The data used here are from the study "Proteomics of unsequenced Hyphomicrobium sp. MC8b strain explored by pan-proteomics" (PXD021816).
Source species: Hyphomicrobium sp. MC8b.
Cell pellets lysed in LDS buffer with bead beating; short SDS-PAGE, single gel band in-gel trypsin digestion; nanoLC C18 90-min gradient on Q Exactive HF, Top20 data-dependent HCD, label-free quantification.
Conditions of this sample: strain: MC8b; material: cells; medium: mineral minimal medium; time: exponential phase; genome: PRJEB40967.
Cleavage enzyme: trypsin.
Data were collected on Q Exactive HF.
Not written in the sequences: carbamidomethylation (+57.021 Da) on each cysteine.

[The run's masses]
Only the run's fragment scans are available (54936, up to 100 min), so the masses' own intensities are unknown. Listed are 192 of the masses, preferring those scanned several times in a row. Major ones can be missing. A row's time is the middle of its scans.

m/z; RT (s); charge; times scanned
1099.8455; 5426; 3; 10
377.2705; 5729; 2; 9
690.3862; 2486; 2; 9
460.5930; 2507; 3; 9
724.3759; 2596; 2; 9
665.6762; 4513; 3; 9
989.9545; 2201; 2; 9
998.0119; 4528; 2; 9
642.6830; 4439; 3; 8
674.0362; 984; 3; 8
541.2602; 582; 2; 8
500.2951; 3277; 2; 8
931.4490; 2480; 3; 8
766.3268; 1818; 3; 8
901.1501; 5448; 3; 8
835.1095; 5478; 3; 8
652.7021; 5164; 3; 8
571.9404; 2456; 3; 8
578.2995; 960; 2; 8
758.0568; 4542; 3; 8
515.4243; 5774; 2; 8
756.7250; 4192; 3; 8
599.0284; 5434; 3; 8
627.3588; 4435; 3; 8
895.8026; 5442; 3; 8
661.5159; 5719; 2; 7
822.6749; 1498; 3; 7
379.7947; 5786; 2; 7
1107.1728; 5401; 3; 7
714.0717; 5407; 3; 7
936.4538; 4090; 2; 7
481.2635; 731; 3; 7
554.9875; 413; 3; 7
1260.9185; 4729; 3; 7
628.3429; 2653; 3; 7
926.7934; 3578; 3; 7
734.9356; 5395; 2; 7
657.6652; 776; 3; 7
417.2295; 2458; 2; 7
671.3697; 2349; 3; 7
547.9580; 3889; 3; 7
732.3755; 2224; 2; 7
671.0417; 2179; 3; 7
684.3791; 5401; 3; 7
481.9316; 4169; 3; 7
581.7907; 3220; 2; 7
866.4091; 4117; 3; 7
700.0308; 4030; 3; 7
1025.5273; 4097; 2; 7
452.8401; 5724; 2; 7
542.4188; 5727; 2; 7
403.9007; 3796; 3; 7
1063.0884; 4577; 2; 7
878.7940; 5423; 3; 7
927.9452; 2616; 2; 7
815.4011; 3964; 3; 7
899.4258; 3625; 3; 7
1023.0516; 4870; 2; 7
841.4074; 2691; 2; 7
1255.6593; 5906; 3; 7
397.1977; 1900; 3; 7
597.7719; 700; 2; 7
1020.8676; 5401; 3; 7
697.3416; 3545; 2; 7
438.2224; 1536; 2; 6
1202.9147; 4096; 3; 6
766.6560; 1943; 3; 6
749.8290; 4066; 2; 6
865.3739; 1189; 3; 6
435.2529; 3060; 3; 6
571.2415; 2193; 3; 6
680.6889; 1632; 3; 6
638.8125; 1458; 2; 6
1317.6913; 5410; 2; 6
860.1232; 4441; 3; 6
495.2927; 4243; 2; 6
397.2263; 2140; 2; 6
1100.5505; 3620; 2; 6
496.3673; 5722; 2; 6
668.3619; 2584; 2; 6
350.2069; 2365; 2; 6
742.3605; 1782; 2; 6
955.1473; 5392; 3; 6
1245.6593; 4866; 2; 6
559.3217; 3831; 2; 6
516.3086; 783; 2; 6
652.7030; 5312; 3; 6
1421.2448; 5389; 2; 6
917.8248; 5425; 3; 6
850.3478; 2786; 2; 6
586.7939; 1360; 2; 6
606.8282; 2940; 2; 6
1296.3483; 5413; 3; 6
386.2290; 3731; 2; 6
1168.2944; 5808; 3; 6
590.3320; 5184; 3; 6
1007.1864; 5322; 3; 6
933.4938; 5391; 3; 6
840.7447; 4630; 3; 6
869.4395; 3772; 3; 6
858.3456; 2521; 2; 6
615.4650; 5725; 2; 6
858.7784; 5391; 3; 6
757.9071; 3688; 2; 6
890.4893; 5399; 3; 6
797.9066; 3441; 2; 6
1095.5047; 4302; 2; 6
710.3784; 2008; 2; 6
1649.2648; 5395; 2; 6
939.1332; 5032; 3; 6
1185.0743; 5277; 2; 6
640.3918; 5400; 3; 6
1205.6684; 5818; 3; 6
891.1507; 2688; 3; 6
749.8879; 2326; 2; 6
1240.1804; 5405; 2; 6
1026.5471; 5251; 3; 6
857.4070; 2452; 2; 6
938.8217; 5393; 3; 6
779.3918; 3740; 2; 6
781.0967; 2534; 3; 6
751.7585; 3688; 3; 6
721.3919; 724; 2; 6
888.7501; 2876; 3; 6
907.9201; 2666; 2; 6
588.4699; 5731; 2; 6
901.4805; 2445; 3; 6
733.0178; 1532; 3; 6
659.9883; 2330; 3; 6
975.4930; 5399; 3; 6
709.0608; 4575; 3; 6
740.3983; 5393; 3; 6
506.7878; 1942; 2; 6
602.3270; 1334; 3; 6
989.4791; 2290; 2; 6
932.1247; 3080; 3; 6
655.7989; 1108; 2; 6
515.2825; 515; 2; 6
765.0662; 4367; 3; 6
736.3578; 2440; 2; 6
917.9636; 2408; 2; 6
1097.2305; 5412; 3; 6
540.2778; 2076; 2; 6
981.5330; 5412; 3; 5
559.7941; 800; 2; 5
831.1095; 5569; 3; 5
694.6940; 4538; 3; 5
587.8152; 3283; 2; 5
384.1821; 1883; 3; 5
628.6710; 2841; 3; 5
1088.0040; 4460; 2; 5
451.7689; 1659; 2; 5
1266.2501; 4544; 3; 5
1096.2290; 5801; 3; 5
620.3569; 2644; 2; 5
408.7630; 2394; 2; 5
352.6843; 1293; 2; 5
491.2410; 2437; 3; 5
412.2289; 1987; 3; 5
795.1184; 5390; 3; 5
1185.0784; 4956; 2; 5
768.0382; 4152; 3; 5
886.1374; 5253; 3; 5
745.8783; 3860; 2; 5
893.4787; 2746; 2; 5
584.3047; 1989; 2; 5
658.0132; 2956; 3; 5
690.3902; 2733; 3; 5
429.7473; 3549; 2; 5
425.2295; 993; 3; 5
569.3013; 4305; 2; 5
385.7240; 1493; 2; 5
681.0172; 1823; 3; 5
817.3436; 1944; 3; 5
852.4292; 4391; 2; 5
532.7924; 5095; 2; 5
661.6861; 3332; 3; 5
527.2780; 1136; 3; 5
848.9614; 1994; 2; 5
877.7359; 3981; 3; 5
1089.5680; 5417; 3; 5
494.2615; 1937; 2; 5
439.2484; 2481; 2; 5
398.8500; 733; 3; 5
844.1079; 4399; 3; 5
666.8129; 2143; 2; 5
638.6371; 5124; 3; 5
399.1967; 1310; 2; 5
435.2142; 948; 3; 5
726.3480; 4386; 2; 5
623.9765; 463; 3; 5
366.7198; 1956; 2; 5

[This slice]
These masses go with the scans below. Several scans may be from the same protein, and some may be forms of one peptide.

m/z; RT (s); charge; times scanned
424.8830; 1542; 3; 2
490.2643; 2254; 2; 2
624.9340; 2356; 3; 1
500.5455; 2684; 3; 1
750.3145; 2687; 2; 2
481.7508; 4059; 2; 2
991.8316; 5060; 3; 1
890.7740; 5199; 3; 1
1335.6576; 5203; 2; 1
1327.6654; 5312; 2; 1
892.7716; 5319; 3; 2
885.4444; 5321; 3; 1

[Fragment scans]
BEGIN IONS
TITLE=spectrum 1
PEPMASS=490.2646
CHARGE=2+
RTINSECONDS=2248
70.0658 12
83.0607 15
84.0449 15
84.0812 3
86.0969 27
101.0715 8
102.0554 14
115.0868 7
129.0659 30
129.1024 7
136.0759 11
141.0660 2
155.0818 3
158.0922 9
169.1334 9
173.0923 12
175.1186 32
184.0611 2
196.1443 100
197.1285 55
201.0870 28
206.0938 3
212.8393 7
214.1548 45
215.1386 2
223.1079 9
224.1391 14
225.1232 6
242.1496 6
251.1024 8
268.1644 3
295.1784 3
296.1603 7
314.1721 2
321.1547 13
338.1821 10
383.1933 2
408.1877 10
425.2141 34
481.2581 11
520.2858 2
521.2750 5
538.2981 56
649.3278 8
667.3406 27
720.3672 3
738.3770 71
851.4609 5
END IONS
Proposed sequence: QIAELSYR, secure, 99%
Protein: Vitamin B12-dependent ribonucleotide reductase (SAMN04488557_1937, A0A1I7NFM8, Hyphomicrobium facile)
Assigned peaks: 175.1186 y(1), 338.1821 y(2), 425.2141 y(3), 538.2981 y(4), 667.3406 y(5), 738.3770 y(6), 851.4609 y(7), 242.1496 b(2), 158.0922 y(1)-NH3, 321.1547 y(2)-NH3, 408.1877 y(3)-NH3, 520.2858 y(4)-H2O, 521.2750 y(4)-NH3, 649.3278 y(5)-H2O, 720.3672 y(6)-H2O, 224.1391 b(2)-H2O, 225.1232 b(2)-NH3, 295.1784 b(3)-H2O, 296.1603 b(3)-NH3, 101.0715 a(1), 214.1548 a(2), 481.2581 precursor-H2O++, 173.0923 internal AE-CO, 201.0870 internal AE, 223.1079 internal SY-CO, 251.1024 internal SY, 314.1721 internal IAE, 84.0449 Imm-E-H2O, 86.0969 Imm-L/I, 102.0554 Imm-E, 136.0759 Imm-Y

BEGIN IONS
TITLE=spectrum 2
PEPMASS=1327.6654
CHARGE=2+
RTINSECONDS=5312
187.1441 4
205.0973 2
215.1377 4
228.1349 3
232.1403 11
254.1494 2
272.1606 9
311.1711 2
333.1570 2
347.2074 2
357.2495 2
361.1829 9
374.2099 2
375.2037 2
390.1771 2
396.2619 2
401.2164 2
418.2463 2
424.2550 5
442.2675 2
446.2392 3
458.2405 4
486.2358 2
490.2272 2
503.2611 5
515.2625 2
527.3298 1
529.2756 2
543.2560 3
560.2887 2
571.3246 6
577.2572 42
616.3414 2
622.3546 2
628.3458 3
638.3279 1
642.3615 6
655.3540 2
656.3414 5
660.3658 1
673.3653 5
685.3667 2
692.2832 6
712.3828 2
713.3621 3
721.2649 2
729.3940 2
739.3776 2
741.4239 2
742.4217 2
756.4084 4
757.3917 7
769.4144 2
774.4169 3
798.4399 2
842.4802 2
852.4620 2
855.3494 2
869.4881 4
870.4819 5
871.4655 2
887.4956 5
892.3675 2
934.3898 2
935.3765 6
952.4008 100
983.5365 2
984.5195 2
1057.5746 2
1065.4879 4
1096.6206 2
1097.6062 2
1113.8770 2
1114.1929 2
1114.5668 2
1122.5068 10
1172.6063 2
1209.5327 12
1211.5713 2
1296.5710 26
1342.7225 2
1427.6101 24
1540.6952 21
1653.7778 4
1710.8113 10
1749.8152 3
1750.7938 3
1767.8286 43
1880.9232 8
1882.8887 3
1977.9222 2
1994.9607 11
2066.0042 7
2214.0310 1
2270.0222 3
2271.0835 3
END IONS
Proposed sequence: TLGLGFANIGGLLMSEGIP[Oxidation]YDSAEGR, probable, 95%; else TLGLGFANIGGLLM[Oxidation]SEGIPYDSAEGR, outside chance, 5%
Positional isomers that this scan does not fully resolve.
Protein: Vitamin B12-dependent ribonucleotide reductase (SAMN04488557_1937, A0A1I7NFM8, Hyphomicrobium facile)
Assigned peaks under the best match: 232.1403 y(2), 361.1829 y(3), 1209.5327 y(11), 1296.5710 y(12), 1427.6101 y(13), 1540.6952 y(14), 1653.7778 y(15), 1710.8113 y(16), 1767.8286 y(17), 1880.9232 y(18), 1994.9607 y(19), 2066.0042 y(20), 215.1377 b(2), 272.1606 b(3), 442.2675 b(5), 660.3658 b(7), 774.4169 b(8), 887.4956 b(9), 892.3675 y(8)-H2O, 1749.8152 y(17)-H2O, 1750.7938 y(17)-NH3, 1977.9222 y(19)-NH3, 1211.5713 y(24)-H2O++, 254.1494 b(3)-H2O, 424.2550 b(5)-H2O, 571.3246 b(6)-H2O, 642.3615 b(7)-H2O, 756.4084 b(8)-H2O, 757.3917 b(8)-NH3, 869.4881 b(9)-H2O, 870.4819 b(9)-NH3, 983.5365 b(11)-H2O, 984.5195 b(11)-NH3, 1096.6206 b(12)-H2O, 1097.6062 b(12)-NH3, 187.1441 a(2), 205.0973 internal GF, 228.1349 internal NI, 333.1570 internal FAN, 375.2037 internal GLGF, 390.1771 internal GFAN, 446.2392 internal FANI

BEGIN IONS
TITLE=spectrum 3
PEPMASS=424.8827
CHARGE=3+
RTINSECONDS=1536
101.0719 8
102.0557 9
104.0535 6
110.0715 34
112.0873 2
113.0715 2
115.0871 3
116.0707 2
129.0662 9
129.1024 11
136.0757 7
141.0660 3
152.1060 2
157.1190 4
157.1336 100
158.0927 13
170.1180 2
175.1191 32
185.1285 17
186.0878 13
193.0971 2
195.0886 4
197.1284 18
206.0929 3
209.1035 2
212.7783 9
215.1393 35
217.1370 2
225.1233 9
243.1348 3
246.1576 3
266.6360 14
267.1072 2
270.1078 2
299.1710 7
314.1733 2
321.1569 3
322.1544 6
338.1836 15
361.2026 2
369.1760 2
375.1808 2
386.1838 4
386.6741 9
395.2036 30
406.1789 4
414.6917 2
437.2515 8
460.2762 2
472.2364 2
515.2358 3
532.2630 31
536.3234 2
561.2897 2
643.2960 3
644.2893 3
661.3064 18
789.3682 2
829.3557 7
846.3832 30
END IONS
Proposed sequence: ALELGQEHGYR, secure, 99%
Protein: Vitamin B12-dependent ribonucleotide reductase (SAMN04488557_1937, A0A1I7NFM8, Hyphomicrobium facile)
Assigned peaks: 175.1191 y(1), 338.1836 y(2), 395.2036 y(3), 532.2630 y(4), 266.6360 y(4)++, 661.3064 y(5), 789.3682 y(6), 846.3832 y(7), 185.1285 b(2), 314.1733 b(3), 158.0927 y(1)-NH3, 321.1569 y(2)-NH3, 515.2358 y(4)-NH3, 643.2960 y(5)-H2O, 322.1544 y(5)-H2O++, 386.1838 y(6)-H2O++, 386.6741 y(6)-NH3++, 829.3557 y(7)-NH3, 414.6917 y(7)-H2O++, 157.1336 a(2), 186.0878 internal GQ, 195.0886 internal HG, 215.1393 internal LE-CO, 225.1233 internal LE-H2O, 243.1348 internal LE, 267.1072 internal EH, 299.1710 internal LGQ, 101.0719 Imm-Q, 102.0557 Imm-E, 110.0715 Imm-H, 112.0873 Imm-R-NH3, 136.0757 Imm-Y

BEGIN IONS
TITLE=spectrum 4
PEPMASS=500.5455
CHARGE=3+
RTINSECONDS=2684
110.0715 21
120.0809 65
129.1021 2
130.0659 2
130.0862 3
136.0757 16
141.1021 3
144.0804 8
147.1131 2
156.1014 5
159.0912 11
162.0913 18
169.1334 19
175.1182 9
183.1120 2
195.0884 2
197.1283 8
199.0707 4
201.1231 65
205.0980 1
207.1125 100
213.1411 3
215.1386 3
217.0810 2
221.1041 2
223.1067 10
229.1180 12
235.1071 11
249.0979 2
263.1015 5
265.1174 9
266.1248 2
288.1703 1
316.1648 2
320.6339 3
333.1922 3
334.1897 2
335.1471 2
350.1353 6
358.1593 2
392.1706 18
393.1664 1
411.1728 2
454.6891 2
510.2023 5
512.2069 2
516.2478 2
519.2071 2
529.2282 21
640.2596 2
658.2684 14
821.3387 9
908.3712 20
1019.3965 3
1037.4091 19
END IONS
Proposed sequence: SFDIESYEHGCR, secure, 99%
Protein: Vitamin B12-dependent ribonucleotide reductase (SAMN04488557_1937, A0A1I7NFM8, Hyphomicrobium facile)
Assigned peaks: 175.1182 y(1), 335.1471 y(2), 392.1706 y(3), 529.2282 y(4), 265.1174 y(4)++, 658.2684 y(5), 821.3387 y(6), 411.1728 y(6)++, 908.3712 y(7), 454.6891 y(7)++, 1037.4091 y(8), 519.2071 y(8)++, 235.1071 b(2), 350.1353 b(3), 512.2069 y(4)-NH3, 640.2596 y(5)-H2O, 320.6339 y(5)-H2O++, 1019.3965 y(8)-H2O, 510.2023 y(8)-H2O++, 207.1125 a(2), 195.0884 internal HG, 199.0707 internal ES-H2O, 201.1231 internal DI-CO, 217.0810 internal ES, 229.1180 internal DI, 263.1015 internal FD, 358.1593 internal DIE, 110.0715 Imm-H, 120.0809 Imm-F, 136.0757 Imm-Y

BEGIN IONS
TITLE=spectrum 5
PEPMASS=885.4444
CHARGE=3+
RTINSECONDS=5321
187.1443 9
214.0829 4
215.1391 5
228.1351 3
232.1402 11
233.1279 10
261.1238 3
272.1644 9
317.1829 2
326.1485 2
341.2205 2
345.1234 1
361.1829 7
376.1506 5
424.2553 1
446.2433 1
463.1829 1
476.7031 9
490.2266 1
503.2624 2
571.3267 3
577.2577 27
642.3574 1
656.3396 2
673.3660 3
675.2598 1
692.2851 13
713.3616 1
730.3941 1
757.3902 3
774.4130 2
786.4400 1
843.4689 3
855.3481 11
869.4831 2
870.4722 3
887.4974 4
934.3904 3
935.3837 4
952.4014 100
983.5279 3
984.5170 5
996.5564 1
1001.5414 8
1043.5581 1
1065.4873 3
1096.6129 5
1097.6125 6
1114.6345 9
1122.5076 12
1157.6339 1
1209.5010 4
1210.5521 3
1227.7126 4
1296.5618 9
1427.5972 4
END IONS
The same neutral mass as scan 2, in a different charge state and at about the same time. A modification may sit on another residue here, which would move the fragments between the two sites. Recurring here: scan 2's b(2), b(8), b(9), y(2), y(3) and y(13).
Proposed sequence: TLGLGFANIGGLLM[Oxidation]SEGIPYDSAEGR, probable, 90%
Protein: Vitamin B12-dependent ribonucleotide reductase (SAMN04488557_1937, A0A1I7NFM8, Hyphomicrobium facile)
Assigned peaks: 232.1402 y(2), 361.1829 y(3), 1427.5972 y(13), 215.1391 b(2), 774.4130 b(8), 887.4974 b(9), 1001.5414 b(11), 1114.6345 b(12), 1227.7126 b(13), 424.2553 b(5)-H2O, 571.3267 b(6)-H2O, 642.3574 b(7)-H2O, 757.3902 b(8)-NH3, 869.4831 b(9)-H2O, 870.4722 b(9)-NH3, 983.5279 b(11)-H2O, 984.5170 b(11)-NH3, 1096.6129 b(12)-H2O, 187.1443 a(2), 228.1351 internal GLG, 341.2205 internal LGLG, 376.1506 internal PYD, 446.2433 internal FANI, 463.1829 internal PYDS, 1097.6125 b(12)-H2O isotope

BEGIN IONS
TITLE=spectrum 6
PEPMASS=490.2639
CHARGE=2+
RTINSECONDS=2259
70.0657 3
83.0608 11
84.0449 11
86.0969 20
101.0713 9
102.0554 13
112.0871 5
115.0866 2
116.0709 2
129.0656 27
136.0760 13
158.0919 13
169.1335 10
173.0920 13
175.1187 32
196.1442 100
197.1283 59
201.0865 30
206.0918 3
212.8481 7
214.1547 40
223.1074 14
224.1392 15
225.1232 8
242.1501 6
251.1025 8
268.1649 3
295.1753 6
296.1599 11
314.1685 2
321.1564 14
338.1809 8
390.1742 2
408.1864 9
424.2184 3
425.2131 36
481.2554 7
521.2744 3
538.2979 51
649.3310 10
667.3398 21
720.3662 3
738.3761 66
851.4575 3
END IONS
Same precursor as scan 1 and at about the same time. Recurring here: that scan's b(2), y(1), y(2), y(3), y(4), y(5), y(6) and y(7).
Proposed sequence: QIAELSYR, secure, 99%
Protein: Vitamin B12-dependent ribonucleotide reductase (SAMN04488557_1937, A0A1I7NFM8, Hyphomicrobium facile)
Assigned peaks: 175.1187 y(1), 338.1809 y(2), 425.2131 y(3), 538.2979 y(4), 667.3398 y(5), 738.3761 y(6), 851.4575 y(7), 242.1501 b(2), 158.0919 y(1)-NH3, 321.1564 y(2)-NH3, 408.1864 y(3)-NH3, 521.2744 y(4)-NH3, 649.3310 y(5)-H2O, 720.3662 y(6)-H2O, 224.1392 b(2)-H2O, 225.1232 b(2)-NH3, 295.1753 b(3)-H2O, 296.1599 b(3)-NH3, 424.2184 b(4)-H2O, 101.0713 a(1), 214.1547 a(2), 481.2554 precursor-H2O++, 173.0920 internal AE-CO, 201.0865 internal AE, 223.1074 internal SY-CO, 251.1025 internal SY, 314.1685 internal IAE, 84.0449 Imm-E-H2O, 86.0969 Imm-L/I, 102.0554 Imm-E, 112.0871 Imm-R-NH3, 136.0760 Imm-Y

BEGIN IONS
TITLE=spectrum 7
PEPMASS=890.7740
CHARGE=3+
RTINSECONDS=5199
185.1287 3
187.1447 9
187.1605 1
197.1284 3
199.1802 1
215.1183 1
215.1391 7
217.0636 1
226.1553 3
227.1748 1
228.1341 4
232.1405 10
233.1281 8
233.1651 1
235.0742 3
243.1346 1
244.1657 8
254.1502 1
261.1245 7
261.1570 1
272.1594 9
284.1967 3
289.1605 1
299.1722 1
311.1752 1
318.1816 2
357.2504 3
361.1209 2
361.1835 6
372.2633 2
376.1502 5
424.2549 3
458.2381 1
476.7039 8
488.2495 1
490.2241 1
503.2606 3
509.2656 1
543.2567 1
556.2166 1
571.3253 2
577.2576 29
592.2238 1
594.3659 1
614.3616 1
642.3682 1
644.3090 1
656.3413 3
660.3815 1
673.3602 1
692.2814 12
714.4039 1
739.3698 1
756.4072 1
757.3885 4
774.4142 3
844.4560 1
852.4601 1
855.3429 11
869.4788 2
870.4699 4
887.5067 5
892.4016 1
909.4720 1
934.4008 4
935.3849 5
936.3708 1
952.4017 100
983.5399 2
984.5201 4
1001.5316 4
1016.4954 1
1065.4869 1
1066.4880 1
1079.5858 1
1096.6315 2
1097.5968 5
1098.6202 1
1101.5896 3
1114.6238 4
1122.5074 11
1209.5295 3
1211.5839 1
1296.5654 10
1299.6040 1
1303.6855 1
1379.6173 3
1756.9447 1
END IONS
Proposed sequence: TLGLGFANIGGLLM[Oxidation]SEGIP[Oxidation]YDSAEGR, outside chance, 35%
Protein: Vitamin B12-dependent ribonucleotide reductase (SAMN04488557_1937, A0A1I7NFM8, Hyphomicrobium facile), if the peptide is right
Assigned peaks: 232.1405 y(2), 361.1835 y(3), 1209.5295 y(11), 1296.5654 y(12), 892.4016 y(17)++, 215.1391 b(2), 272.1594 b(3), 660.3815 b(7), 774.4142 b(8), 887.5067 b(9), 1001.5316 b(11), 1114.6238 b(12), 197.1284 b(2)-H2O, 254.1502 b(3)-H2O, 424.2549 b(5)-H2O, 571.3253 b(6)-H2O, 642.3682 b(7)-H2O, 756.4072 b(8)-H2O, 757.3885 b(8)-NH3, 869.4788 b(9)-H2O, 870.4699 b(9)-NH3, 983.5399 b(11)-H2O, 984.5201 b(11)-NH3, 1096.6315 b(12)-H2O, 1097.5968 b(12)-NH3, 187.1447 a(2), 244.1657 a(3), 228.1341 internal GLG, 284.1967 internal LGL, 299.1722 internal ANI, 318.1816 internal LGF

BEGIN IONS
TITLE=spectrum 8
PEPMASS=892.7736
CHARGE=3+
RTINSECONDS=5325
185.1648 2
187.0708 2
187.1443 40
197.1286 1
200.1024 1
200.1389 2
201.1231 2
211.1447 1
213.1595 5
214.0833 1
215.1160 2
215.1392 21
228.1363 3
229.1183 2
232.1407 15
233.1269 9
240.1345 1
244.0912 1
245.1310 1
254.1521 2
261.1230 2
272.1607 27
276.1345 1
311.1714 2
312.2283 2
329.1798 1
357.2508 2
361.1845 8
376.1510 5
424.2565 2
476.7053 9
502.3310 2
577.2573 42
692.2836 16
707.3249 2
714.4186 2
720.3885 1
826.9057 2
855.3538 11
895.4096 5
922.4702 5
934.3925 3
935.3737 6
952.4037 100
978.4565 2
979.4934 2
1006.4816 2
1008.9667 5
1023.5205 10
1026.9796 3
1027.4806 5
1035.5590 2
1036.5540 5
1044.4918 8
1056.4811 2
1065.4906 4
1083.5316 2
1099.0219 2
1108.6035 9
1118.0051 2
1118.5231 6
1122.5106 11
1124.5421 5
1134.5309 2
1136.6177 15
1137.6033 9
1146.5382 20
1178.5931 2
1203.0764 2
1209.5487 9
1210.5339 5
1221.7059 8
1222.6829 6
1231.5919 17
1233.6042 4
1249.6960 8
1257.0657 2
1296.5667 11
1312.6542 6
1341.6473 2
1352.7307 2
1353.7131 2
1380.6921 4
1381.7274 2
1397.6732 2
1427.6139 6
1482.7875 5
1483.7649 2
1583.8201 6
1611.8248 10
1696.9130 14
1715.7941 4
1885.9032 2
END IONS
Proposed sequence: none found

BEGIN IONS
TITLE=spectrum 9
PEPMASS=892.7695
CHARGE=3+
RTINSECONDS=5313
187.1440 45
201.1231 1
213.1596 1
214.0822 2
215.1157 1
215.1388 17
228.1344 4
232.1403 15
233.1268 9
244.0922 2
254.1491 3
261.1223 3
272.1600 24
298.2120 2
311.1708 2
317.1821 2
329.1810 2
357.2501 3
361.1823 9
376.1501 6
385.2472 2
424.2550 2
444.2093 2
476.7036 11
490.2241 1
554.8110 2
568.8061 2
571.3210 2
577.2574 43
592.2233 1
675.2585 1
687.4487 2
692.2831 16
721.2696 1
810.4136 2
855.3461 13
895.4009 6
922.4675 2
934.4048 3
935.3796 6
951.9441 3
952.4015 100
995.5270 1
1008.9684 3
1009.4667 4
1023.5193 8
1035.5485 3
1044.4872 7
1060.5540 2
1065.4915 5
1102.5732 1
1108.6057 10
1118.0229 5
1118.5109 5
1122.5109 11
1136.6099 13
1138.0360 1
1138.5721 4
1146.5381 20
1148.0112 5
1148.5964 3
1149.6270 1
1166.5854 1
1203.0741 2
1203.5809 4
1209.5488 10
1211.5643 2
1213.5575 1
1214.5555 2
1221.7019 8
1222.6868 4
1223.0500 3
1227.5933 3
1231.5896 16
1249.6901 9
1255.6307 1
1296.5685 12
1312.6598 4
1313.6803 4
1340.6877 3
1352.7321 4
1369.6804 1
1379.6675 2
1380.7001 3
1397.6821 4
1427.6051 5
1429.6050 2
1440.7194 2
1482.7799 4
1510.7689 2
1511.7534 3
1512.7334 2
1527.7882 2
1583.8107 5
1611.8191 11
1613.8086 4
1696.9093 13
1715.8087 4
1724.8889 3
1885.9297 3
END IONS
Proposed sequence: not identified

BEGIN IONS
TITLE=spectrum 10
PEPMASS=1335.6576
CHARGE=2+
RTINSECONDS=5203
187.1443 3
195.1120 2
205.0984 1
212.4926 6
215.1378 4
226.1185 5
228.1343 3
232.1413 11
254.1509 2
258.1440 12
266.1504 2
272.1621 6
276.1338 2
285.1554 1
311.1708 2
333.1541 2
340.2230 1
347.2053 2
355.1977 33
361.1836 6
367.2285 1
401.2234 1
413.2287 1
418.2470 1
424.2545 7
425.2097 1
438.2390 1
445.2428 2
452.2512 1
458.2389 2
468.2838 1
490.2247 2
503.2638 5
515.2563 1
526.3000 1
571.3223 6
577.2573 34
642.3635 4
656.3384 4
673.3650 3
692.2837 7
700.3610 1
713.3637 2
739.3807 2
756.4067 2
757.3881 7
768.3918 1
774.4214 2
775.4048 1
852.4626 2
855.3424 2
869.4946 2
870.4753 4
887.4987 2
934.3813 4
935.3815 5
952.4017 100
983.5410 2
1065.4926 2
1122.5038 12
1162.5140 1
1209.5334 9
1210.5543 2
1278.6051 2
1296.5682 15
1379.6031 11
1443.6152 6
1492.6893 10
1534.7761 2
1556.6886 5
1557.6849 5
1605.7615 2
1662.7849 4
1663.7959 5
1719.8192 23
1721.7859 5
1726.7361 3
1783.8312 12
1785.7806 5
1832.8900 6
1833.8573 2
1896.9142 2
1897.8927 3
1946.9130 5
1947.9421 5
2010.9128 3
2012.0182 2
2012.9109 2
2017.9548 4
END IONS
Proposed sequence: TLGLGFANIGGLLM[Oxidation]SEGIP[Oxidation]YDSAEGR, outside chance, 35%
Protein: Vitamin B12-dependent ribonucleotide reductase (SAMN04488557_1937, A0A1I7NFM8, Hyphomicrobium facile), if the peptide is right
Assigned peaks: 232.1413 y(2), 361.1836 y(3), 1209.5334 y(11), 1296.5682 y(12), 1443.6152 y(13), 1556.6886 y(14), 1783.8312 y(17), 1896.9142 y(18), 2010.9128 y(19), 215.1378 b(2), 272.1621 b(3), 774.4214 b(8), 887.4987 b(9), 1379.6031 y(13)-CH4SO, 1492.6893 y(14)-CH4SO, 1719.8192 y(17)-CH4SO, 254.1509 b(3)-H2O, 367.2285 b(4)-H2O, 424.2545 b(5)-H2O, 571.3223 b(6)-H2O, 642.3635 b(7)-H2O, 756.4067 b(8)-H2O, 757.3881 b(8)-NH3, 869.4946 b(9)-H2O, 870.4753 b(9)-NH3, 983.5410 b(11)-H2O, 187.1443 a(2), 228.1343 internal GLG, 276.1338 internal GFA, 285.1554 internal NIG, 333.1541 internal FAN, 1557.6849 y(14) isotope

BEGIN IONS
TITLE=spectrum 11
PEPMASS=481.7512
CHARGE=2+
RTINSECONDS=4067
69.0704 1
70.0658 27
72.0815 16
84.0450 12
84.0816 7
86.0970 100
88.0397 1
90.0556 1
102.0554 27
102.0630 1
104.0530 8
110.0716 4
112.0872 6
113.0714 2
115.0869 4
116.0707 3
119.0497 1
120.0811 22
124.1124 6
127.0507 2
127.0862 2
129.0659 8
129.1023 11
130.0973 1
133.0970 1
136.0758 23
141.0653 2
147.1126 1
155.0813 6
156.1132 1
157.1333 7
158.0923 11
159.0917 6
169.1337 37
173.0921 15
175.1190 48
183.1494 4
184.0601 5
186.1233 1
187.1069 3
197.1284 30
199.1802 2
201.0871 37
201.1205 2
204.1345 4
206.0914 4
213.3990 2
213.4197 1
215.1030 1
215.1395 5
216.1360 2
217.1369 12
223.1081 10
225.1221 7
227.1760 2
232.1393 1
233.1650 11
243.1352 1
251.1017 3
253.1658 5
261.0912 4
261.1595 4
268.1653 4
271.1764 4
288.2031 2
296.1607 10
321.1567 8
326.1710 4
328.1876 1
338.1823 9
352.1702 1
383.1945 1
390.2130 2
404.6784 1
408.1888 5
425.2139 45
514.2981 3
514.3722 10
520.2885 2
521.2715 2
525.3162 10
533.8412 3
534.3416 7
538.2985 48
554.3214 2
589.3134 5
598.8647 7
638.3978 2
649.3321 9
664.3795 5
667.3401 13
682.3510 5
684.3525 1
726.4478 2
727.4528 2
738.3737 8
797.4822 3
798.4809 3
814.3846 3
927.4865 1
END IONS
Against scan 6, this peptide measures about 17.03 Da lighter. The peaks in common include scan 6's y(1), y(2), y(3), y(4), y(5) and y(6). Shifted by that mass: that scan's b(2) to 225.1221.
Proposed sequence: [Gln->pyro-Glu]-QIAELSYR, secure, 99%
Protein: Vitamin B12-dependent ribonucleotide reductase (SAMN04488557_1937, A0A1I7NFM8, Hyphomicrobium facile)
Assigned peaks: 175.1190 y(1), 338.1823 y(2), 425.2139 y(3), 538.2985 y(4), 667.3401 y(5), 738.3737 y(6), 225.1221 b(2), 296.1607 b(3), 158.0923 y(1)-NH3, 321.1567 y(2)-NH3, 408.1888 y(3)-NH3, 520.2885 y(4)-H2O, 521.2715 y(4)-NH3, 649.3321 y(5)-H2O, 84.0450 a(1), 197.1284 a(2), 268.1653 a(3), 173.0921 internal AE-CO, 201.0871 internal AE, 215.1395 internal EL-CO, 223.1081 internal SY-CO, 243.1352 internal EL, 251.1017 internal SY, 86.0970 Imm-L/I, 102.0554 Imm-E, 112.0872 Imm-R-NH3, 136.0758 Imm-Y

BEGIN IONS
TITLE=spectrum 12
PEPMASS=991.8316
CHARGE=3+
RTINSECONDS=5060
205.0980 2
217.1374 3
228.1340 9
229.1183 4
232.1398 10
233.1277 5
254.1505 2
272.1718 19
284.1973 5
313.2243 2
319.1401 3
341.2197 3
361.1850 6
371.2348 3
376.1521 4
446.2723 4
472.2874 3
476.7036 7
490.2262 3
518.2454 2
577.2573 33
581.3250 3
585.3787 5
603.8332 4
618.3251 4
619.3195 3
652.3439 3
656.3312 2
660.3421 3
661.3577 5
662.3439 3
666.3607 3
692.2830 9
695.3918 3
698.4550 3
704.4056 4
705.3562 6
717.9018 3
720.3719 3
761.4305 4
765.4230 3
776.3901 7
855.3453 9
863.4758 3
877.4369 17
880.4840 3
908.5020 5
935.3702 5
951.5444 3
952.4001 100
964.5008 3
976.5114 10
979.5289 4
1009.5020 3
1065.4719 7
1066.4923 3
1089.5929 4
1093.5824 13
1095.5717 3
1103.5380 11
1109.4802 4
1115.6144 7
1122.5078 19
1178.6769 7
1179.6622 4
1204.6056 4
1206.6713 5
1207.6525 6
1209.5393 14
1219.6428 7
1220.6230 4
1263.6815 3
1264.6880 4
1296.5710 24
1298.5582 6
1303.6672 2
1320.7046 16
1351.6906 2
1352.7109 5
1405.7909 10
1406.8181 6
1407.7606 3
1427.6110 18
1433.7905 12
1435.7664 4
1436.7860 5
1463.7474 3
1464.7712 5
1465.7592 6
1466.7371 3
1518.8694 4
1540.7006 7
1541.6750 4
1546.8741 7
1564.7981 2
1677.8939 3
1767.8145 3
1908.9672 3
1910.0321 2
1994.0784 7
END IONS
Relative to scan 2, the neutral mass is about 319.16 Da heavier. The peaks in common include that scan's y(2), y(3), y(11), y(12), y(13), y(14) and y(17). Moved by the same mass: scan 2's b(5) to 761.4305 (b(7) here), b(7) to 979.5289 (b(9) here), b(8) to 1093.5824 (b(10) here), b(9) to 1206.6713 (b(11) here).
Proposed sequence: YRTLGLGFANIGGLLMSEGIP[Oxidation]YDSAEGR, probable, 90%; else YRTLGLGFANIGGLLM[Oxidation]SEGIPYDSAEGR, outside chance, 10%
Positional isomers that this scan does not fully resolve.
Protein: Vitamin B12-dependent ribonucleotide reductase (SAMN04488557_1937, A0A1I7NFM8, Hyphomicrobium facile)
Assigned peaks under the best match: 232.1398 y(2), 361.1850 y(3), 1209.5393 y(11), 1296.5710 y(12), 1427.6110 y(13), 1540.7006 y(14), 1767.8145 y(17), 704.4056 b(6), 761.4305 b(7), 908.5020 b(8), 979.5289 b(9), 1093.5824 b(10), 1206.6713 b(11), 603.8332 b(11)++, 1263.6815 b(12), 1320.7046 b(13), 1433.7905 b(14), 1546.8741 b(15), 1677.8939 b(16), 1303.6672 b(13)-NH3, 652.3439 b(13)-NH3++, 765.4230 b(15)-NH3++, 951.5444 a(9), 1405.7909 a(14), 1518.8694 a(15), 228.1340 internal GLG, 284.1973 internal LGL, 341.2197 internal LGLG, 1264.6880 b(12) isotope

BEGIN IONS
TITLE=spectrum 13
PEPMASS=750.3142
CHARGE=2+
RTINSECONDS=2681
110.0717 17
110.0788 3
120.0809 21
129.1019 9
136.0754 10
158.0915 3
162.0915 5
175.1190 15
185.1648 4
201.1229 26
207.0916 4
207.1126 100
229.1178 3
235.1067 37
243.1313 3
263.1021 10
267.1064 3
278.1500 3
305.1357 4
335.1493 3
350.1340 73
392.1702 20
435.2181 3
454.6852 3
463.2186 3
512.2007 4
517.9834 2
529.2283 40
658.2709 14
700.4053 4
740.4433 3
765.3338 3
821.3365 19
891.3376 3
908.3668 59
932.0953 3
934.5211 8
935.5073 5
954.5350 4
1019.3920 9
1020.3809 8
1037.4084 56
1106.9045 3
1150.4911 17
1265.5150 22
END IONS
The same neutral mass as scan 4, at another charge and at about the same time. Recurring here: that scan's y(2), y(3), y(4), y(5), y(6), y(7), y(7)++ and y(8).
Proposed sequence: SFDIESYEHGCR, secure, 99%
Protein: Vitamin B12-dependent ribonucleotide reductase (SAMN04488557_1937, A0A1I7NFM8, Hyphomicrobium facile)
Assigned peaks: 175.1190 y(1), 335.1493 y(2), 392.1702 y(3), 529.2283 y(4), 658.2709 y(5), 821.3365 y(6), 908.3668 y(7), 454.6852 y(7)++, 1037.4084 y(8), 1150.4911 y(9), 1265.5150 y(10), 235.1067 b(2), 350.1340 b(3), 463.2186 b(4), 158.0915 y(1)-NH3, 512.2007 y(4)-NH3, 891.3376 y(7)-NH3, 1019.3920 y(8)-H2O, 1020.3809 y(8)-NH3, 207.1126 a(2), 201.1229 internal DI-CO, 229.1178 internal DI, 243.1313 internal IE, 263.1021 internal FD, 267.1064 internal EH, 110.0717 Imm-H, 120.0809 Imm-F, 136.0754 Imm-Y

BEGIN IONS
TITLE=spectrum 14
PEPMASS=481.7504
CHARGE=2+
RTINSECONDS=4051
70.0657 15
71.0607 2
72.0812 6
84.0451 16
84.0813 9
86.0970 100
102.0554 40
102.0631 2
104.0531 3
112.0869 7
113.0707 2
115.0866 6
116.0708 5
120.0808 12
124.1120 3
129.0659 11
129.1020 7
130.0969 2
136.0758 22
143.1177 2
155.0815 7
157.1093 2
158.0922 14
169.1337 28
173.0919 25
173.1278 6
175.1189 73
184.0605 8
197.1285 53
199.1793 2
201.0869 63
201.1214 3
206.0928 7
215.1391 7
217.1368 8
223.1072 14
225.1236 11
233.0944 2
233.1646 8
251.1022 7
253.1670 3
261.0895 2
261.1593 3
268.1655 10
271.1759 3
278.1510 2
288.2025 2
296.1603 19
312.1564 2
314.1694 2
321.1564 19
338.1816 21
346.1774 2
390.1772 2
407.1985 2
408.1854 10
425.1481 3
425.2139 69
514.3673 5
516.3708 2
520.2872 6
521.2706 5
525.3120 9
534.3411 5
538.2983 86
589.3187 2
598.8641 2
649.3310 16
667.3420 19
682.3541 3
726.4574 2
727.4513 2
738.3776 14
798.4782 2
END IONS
Same precursor as scan 11 and at about the same time. Recurring here: scan 11's b(2), b(3), y(1), y(2), y(3), y(4), y(5) and y(6).
Proposed sequence: [Gln->pyro-Glu]-QIAELSYR, secure, 99%
Protein: Vitamin B12-dependent ribonucleotide reductase (SAMN04488557_1937, A0A1I7NFM8, Hyphomicrobium facile)
Assigned peaks: 175.1189 y(1), 338.1816 y(2), 425.2139 y(3), 538.2983 y(4), 667.3420 y(5), 738.3776 y(6), 225.1236 b(2), 296.1603 b(3), 157.1093 y(1)-H2O, 158.0922 y(1)-NH3, 321.1564 y(2)-NH3, 408.1854 y(3)-NH3, 520.2872 y(4)-H2O, 649.3310 y(5)-H2O, 278.1510 b(3)-H2O, 84.0451 a(1), 197.1285 a(2), 268.1655 a(3), 173.0919 internal AE-CO, 173.1278 internal LS-CO, 201.0869 internal AE, 201.1214 internal LS, 223.1072 internal SY-CO, 251.1022 internal SY, 314.1694 internal IAE, 86.0970 Imm-L/I, 102.0554 Imm-E, 112.0869 Imm-R-NH3, 136.0758 Imm-Y

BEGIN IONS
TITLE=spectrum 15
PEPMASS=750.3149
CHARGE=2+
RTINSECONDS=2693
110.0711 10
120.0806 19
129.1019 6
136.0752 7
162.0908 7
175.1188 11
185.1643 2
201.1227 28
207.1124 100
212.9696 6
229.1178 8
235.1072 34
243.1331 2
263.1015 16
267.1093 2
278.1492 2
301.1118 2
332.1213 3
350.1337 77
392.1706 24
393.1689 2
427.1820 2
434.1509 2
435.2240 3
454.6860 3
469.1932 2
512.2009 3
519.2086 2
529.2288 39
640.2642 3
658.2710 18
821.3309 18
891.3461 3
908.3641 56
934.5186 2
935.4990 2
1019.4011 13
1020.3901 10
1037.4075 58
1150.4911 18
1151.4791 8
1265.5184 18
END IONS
Same neutral mass as scan 4, at another charge and at about the same time. The peaks in common include scan 4's y(3), y(4), y(5), y(6), y(7), y(7)++, y(8) and y(8)++.
Proposed sequence: SFDIESYEHGCR, secure, 99%
Protein: Vitamin B12-dependent ribonucleotide reductase (SAMN04488557_1937, A0A1I7NFM8, Hyphomicrobium facile)
Assigned peaks: 175.1188 y(1), 392.1706 y(3), 529.2288 y(4), 658.2710 y(5), 821.3309 y(6), 908.3641 y(7), 454.6860 y(7)++, 1037.4075 y(8), 519.2086 y(8)++, 1150.4911 y(9), 1265.5184 y(10), 235.1072 b(2), 350.1337 b(3), 512.2009 y(4)-NH3, 640.2642 y(5)-H2O, 891.3461 y(7)-NH3, 1019.4011 y(8)-H2O, 1020.3901 y(8)-NH3, 332.1213 b(3)-H2O, 207.1124 a(2), 201.1227 internal DI-CO, 229.1178 internal DI, 243.1331 internal IE, 263.1015 internal FD, 267.1093 internal EH, 110.0711 Imm-H, 120.0806 Imm-F, 136.0752 Imm-Y

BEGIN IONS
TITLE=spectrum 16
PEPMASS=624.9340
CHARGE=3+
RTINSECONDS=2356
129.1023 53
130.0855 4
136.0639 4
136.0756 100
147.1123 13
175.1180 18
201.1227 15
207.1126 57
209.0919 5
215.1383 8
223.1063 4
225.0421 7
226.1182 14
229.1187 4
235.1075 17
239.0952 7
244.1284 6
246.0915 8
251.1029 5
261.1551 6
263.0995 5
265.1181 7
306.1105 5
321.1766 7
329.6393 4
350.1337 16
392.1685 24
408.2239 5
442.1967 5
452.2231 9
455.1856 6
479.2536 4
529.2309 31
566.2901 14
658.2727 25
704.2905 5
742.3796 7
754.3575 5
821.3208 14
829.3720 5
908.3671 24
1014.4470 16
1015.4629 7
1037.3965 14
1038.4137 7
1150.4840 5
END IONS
Proposed sequence: EDKSFDIESYEHGCR with an M+1 precursor, secure, 99%
Protein: Vitamin B12-dependent ribonucleotide reductase (SAMN04488557_1937, A0A1I7NFM8, Hyphomicrobium facile)
Assigned peaks: 175.1180 y(1), 392.1685 y(3), 529.2309 y(4), 265.1181 y(4)++, 658.2727 y(5), 329.6393 y(5)++, 821.3208 y(6), 908.3671 y(7), 1037.3965 y(8), 1150.4840 y(9), 442.1967 b(4)-H2O, 704.2905 b(6)-H2O, 201.1227 internal DI-CO, 207.1126 internal SF-CO, 223.1063 internal SY-CO, 229.1187 internal DI, 235.1075 internal SF, 244.1284 internal DK, 251.1029 internal SY, 263.0995 internal FD, 350.1337 internal SFD, 136.0756 Imm-Y

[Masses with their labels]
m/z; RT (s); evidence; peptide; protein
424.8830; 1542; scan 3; ALELGQEHGYR; Vitamin B12-dependent ribonucleotide reductase (A0A1I7NFM8)
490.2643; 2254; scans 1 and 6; QIAELSYR; Vitamin B12-dependent ribonucleotide reductase (A0A1I7NFM8)
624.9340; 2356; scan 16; EDKSFDIESYEHGCR with an M+1 precursor; Vitamin B12-dependent ribonucleotide reductase (A0A1I7NFM8)
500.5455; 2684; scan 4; SFDIESYEHGCR; Vitamin B12-dependent ribonucleotide reductase (A0A1I7NFM8)
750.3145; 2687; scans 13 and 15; SFDIESYEHGCR; Vitamin B12-dependent ribonucleotide reductase (A0A1I7NFM8)
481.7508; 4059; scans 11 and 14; [Gln->pyro-Glu]-QIAELSYR; Vitamin B12-dependent ribonucleotide reductase (A0A1I7NFM8)
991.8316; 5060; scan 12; YRTLGLGFANIGGLLMSEGIP[Oxidation]YDSAEGR (site uncertain); Vitamin B12-dependent ribonucleotide reductase (A0A1I7NFM8)
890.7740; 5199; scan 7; TLGLGFANIGGLLM[Oxidation]SEGIP[Oxidation]YDSAEGR (only a guess); Vitamin B12-dependent ribonucleotide reductase (A0A1I7NFM8), if the peptide is right
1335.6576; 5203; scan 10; TLGLGFANIGGLLM[Oxidation]SEGIP[Oxidation]YDSAEGR (only a guess); Vitamin B12-dependent ribonucleotide reductase (A0A1I7NFM8), if the peptide is right
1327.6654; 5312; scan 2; TLGLGFANIGGLLMSEGIP[Oxidation]YDSAEGR (site uncertain); Vitamin B12-dependent ribonucleotide reductase (A0A1I7NFM8)
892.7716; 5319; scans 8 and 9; not assigned; -
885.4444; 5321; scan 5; TLGLGFANIGGLLM[Oxidation]SEGIPYDSAEGR; Vitamin B12-dependent ribonucleotide reductase (A0A1I7NFM8)

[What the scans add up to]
- Scans 1, 2, 3, 4, 5, 6, 11, 12, 13, 14, 15 and 16: 6 peptides of Vitamin B12-dependent ribonucleotide reductase (SAMN04488557_1937, A0A1I7NFM8, Hyphomicrobium facile). These scans cover residues 500-514, 533-568 and 655-665 of its 1253 residues. Scans 7 and 10 may belong here too.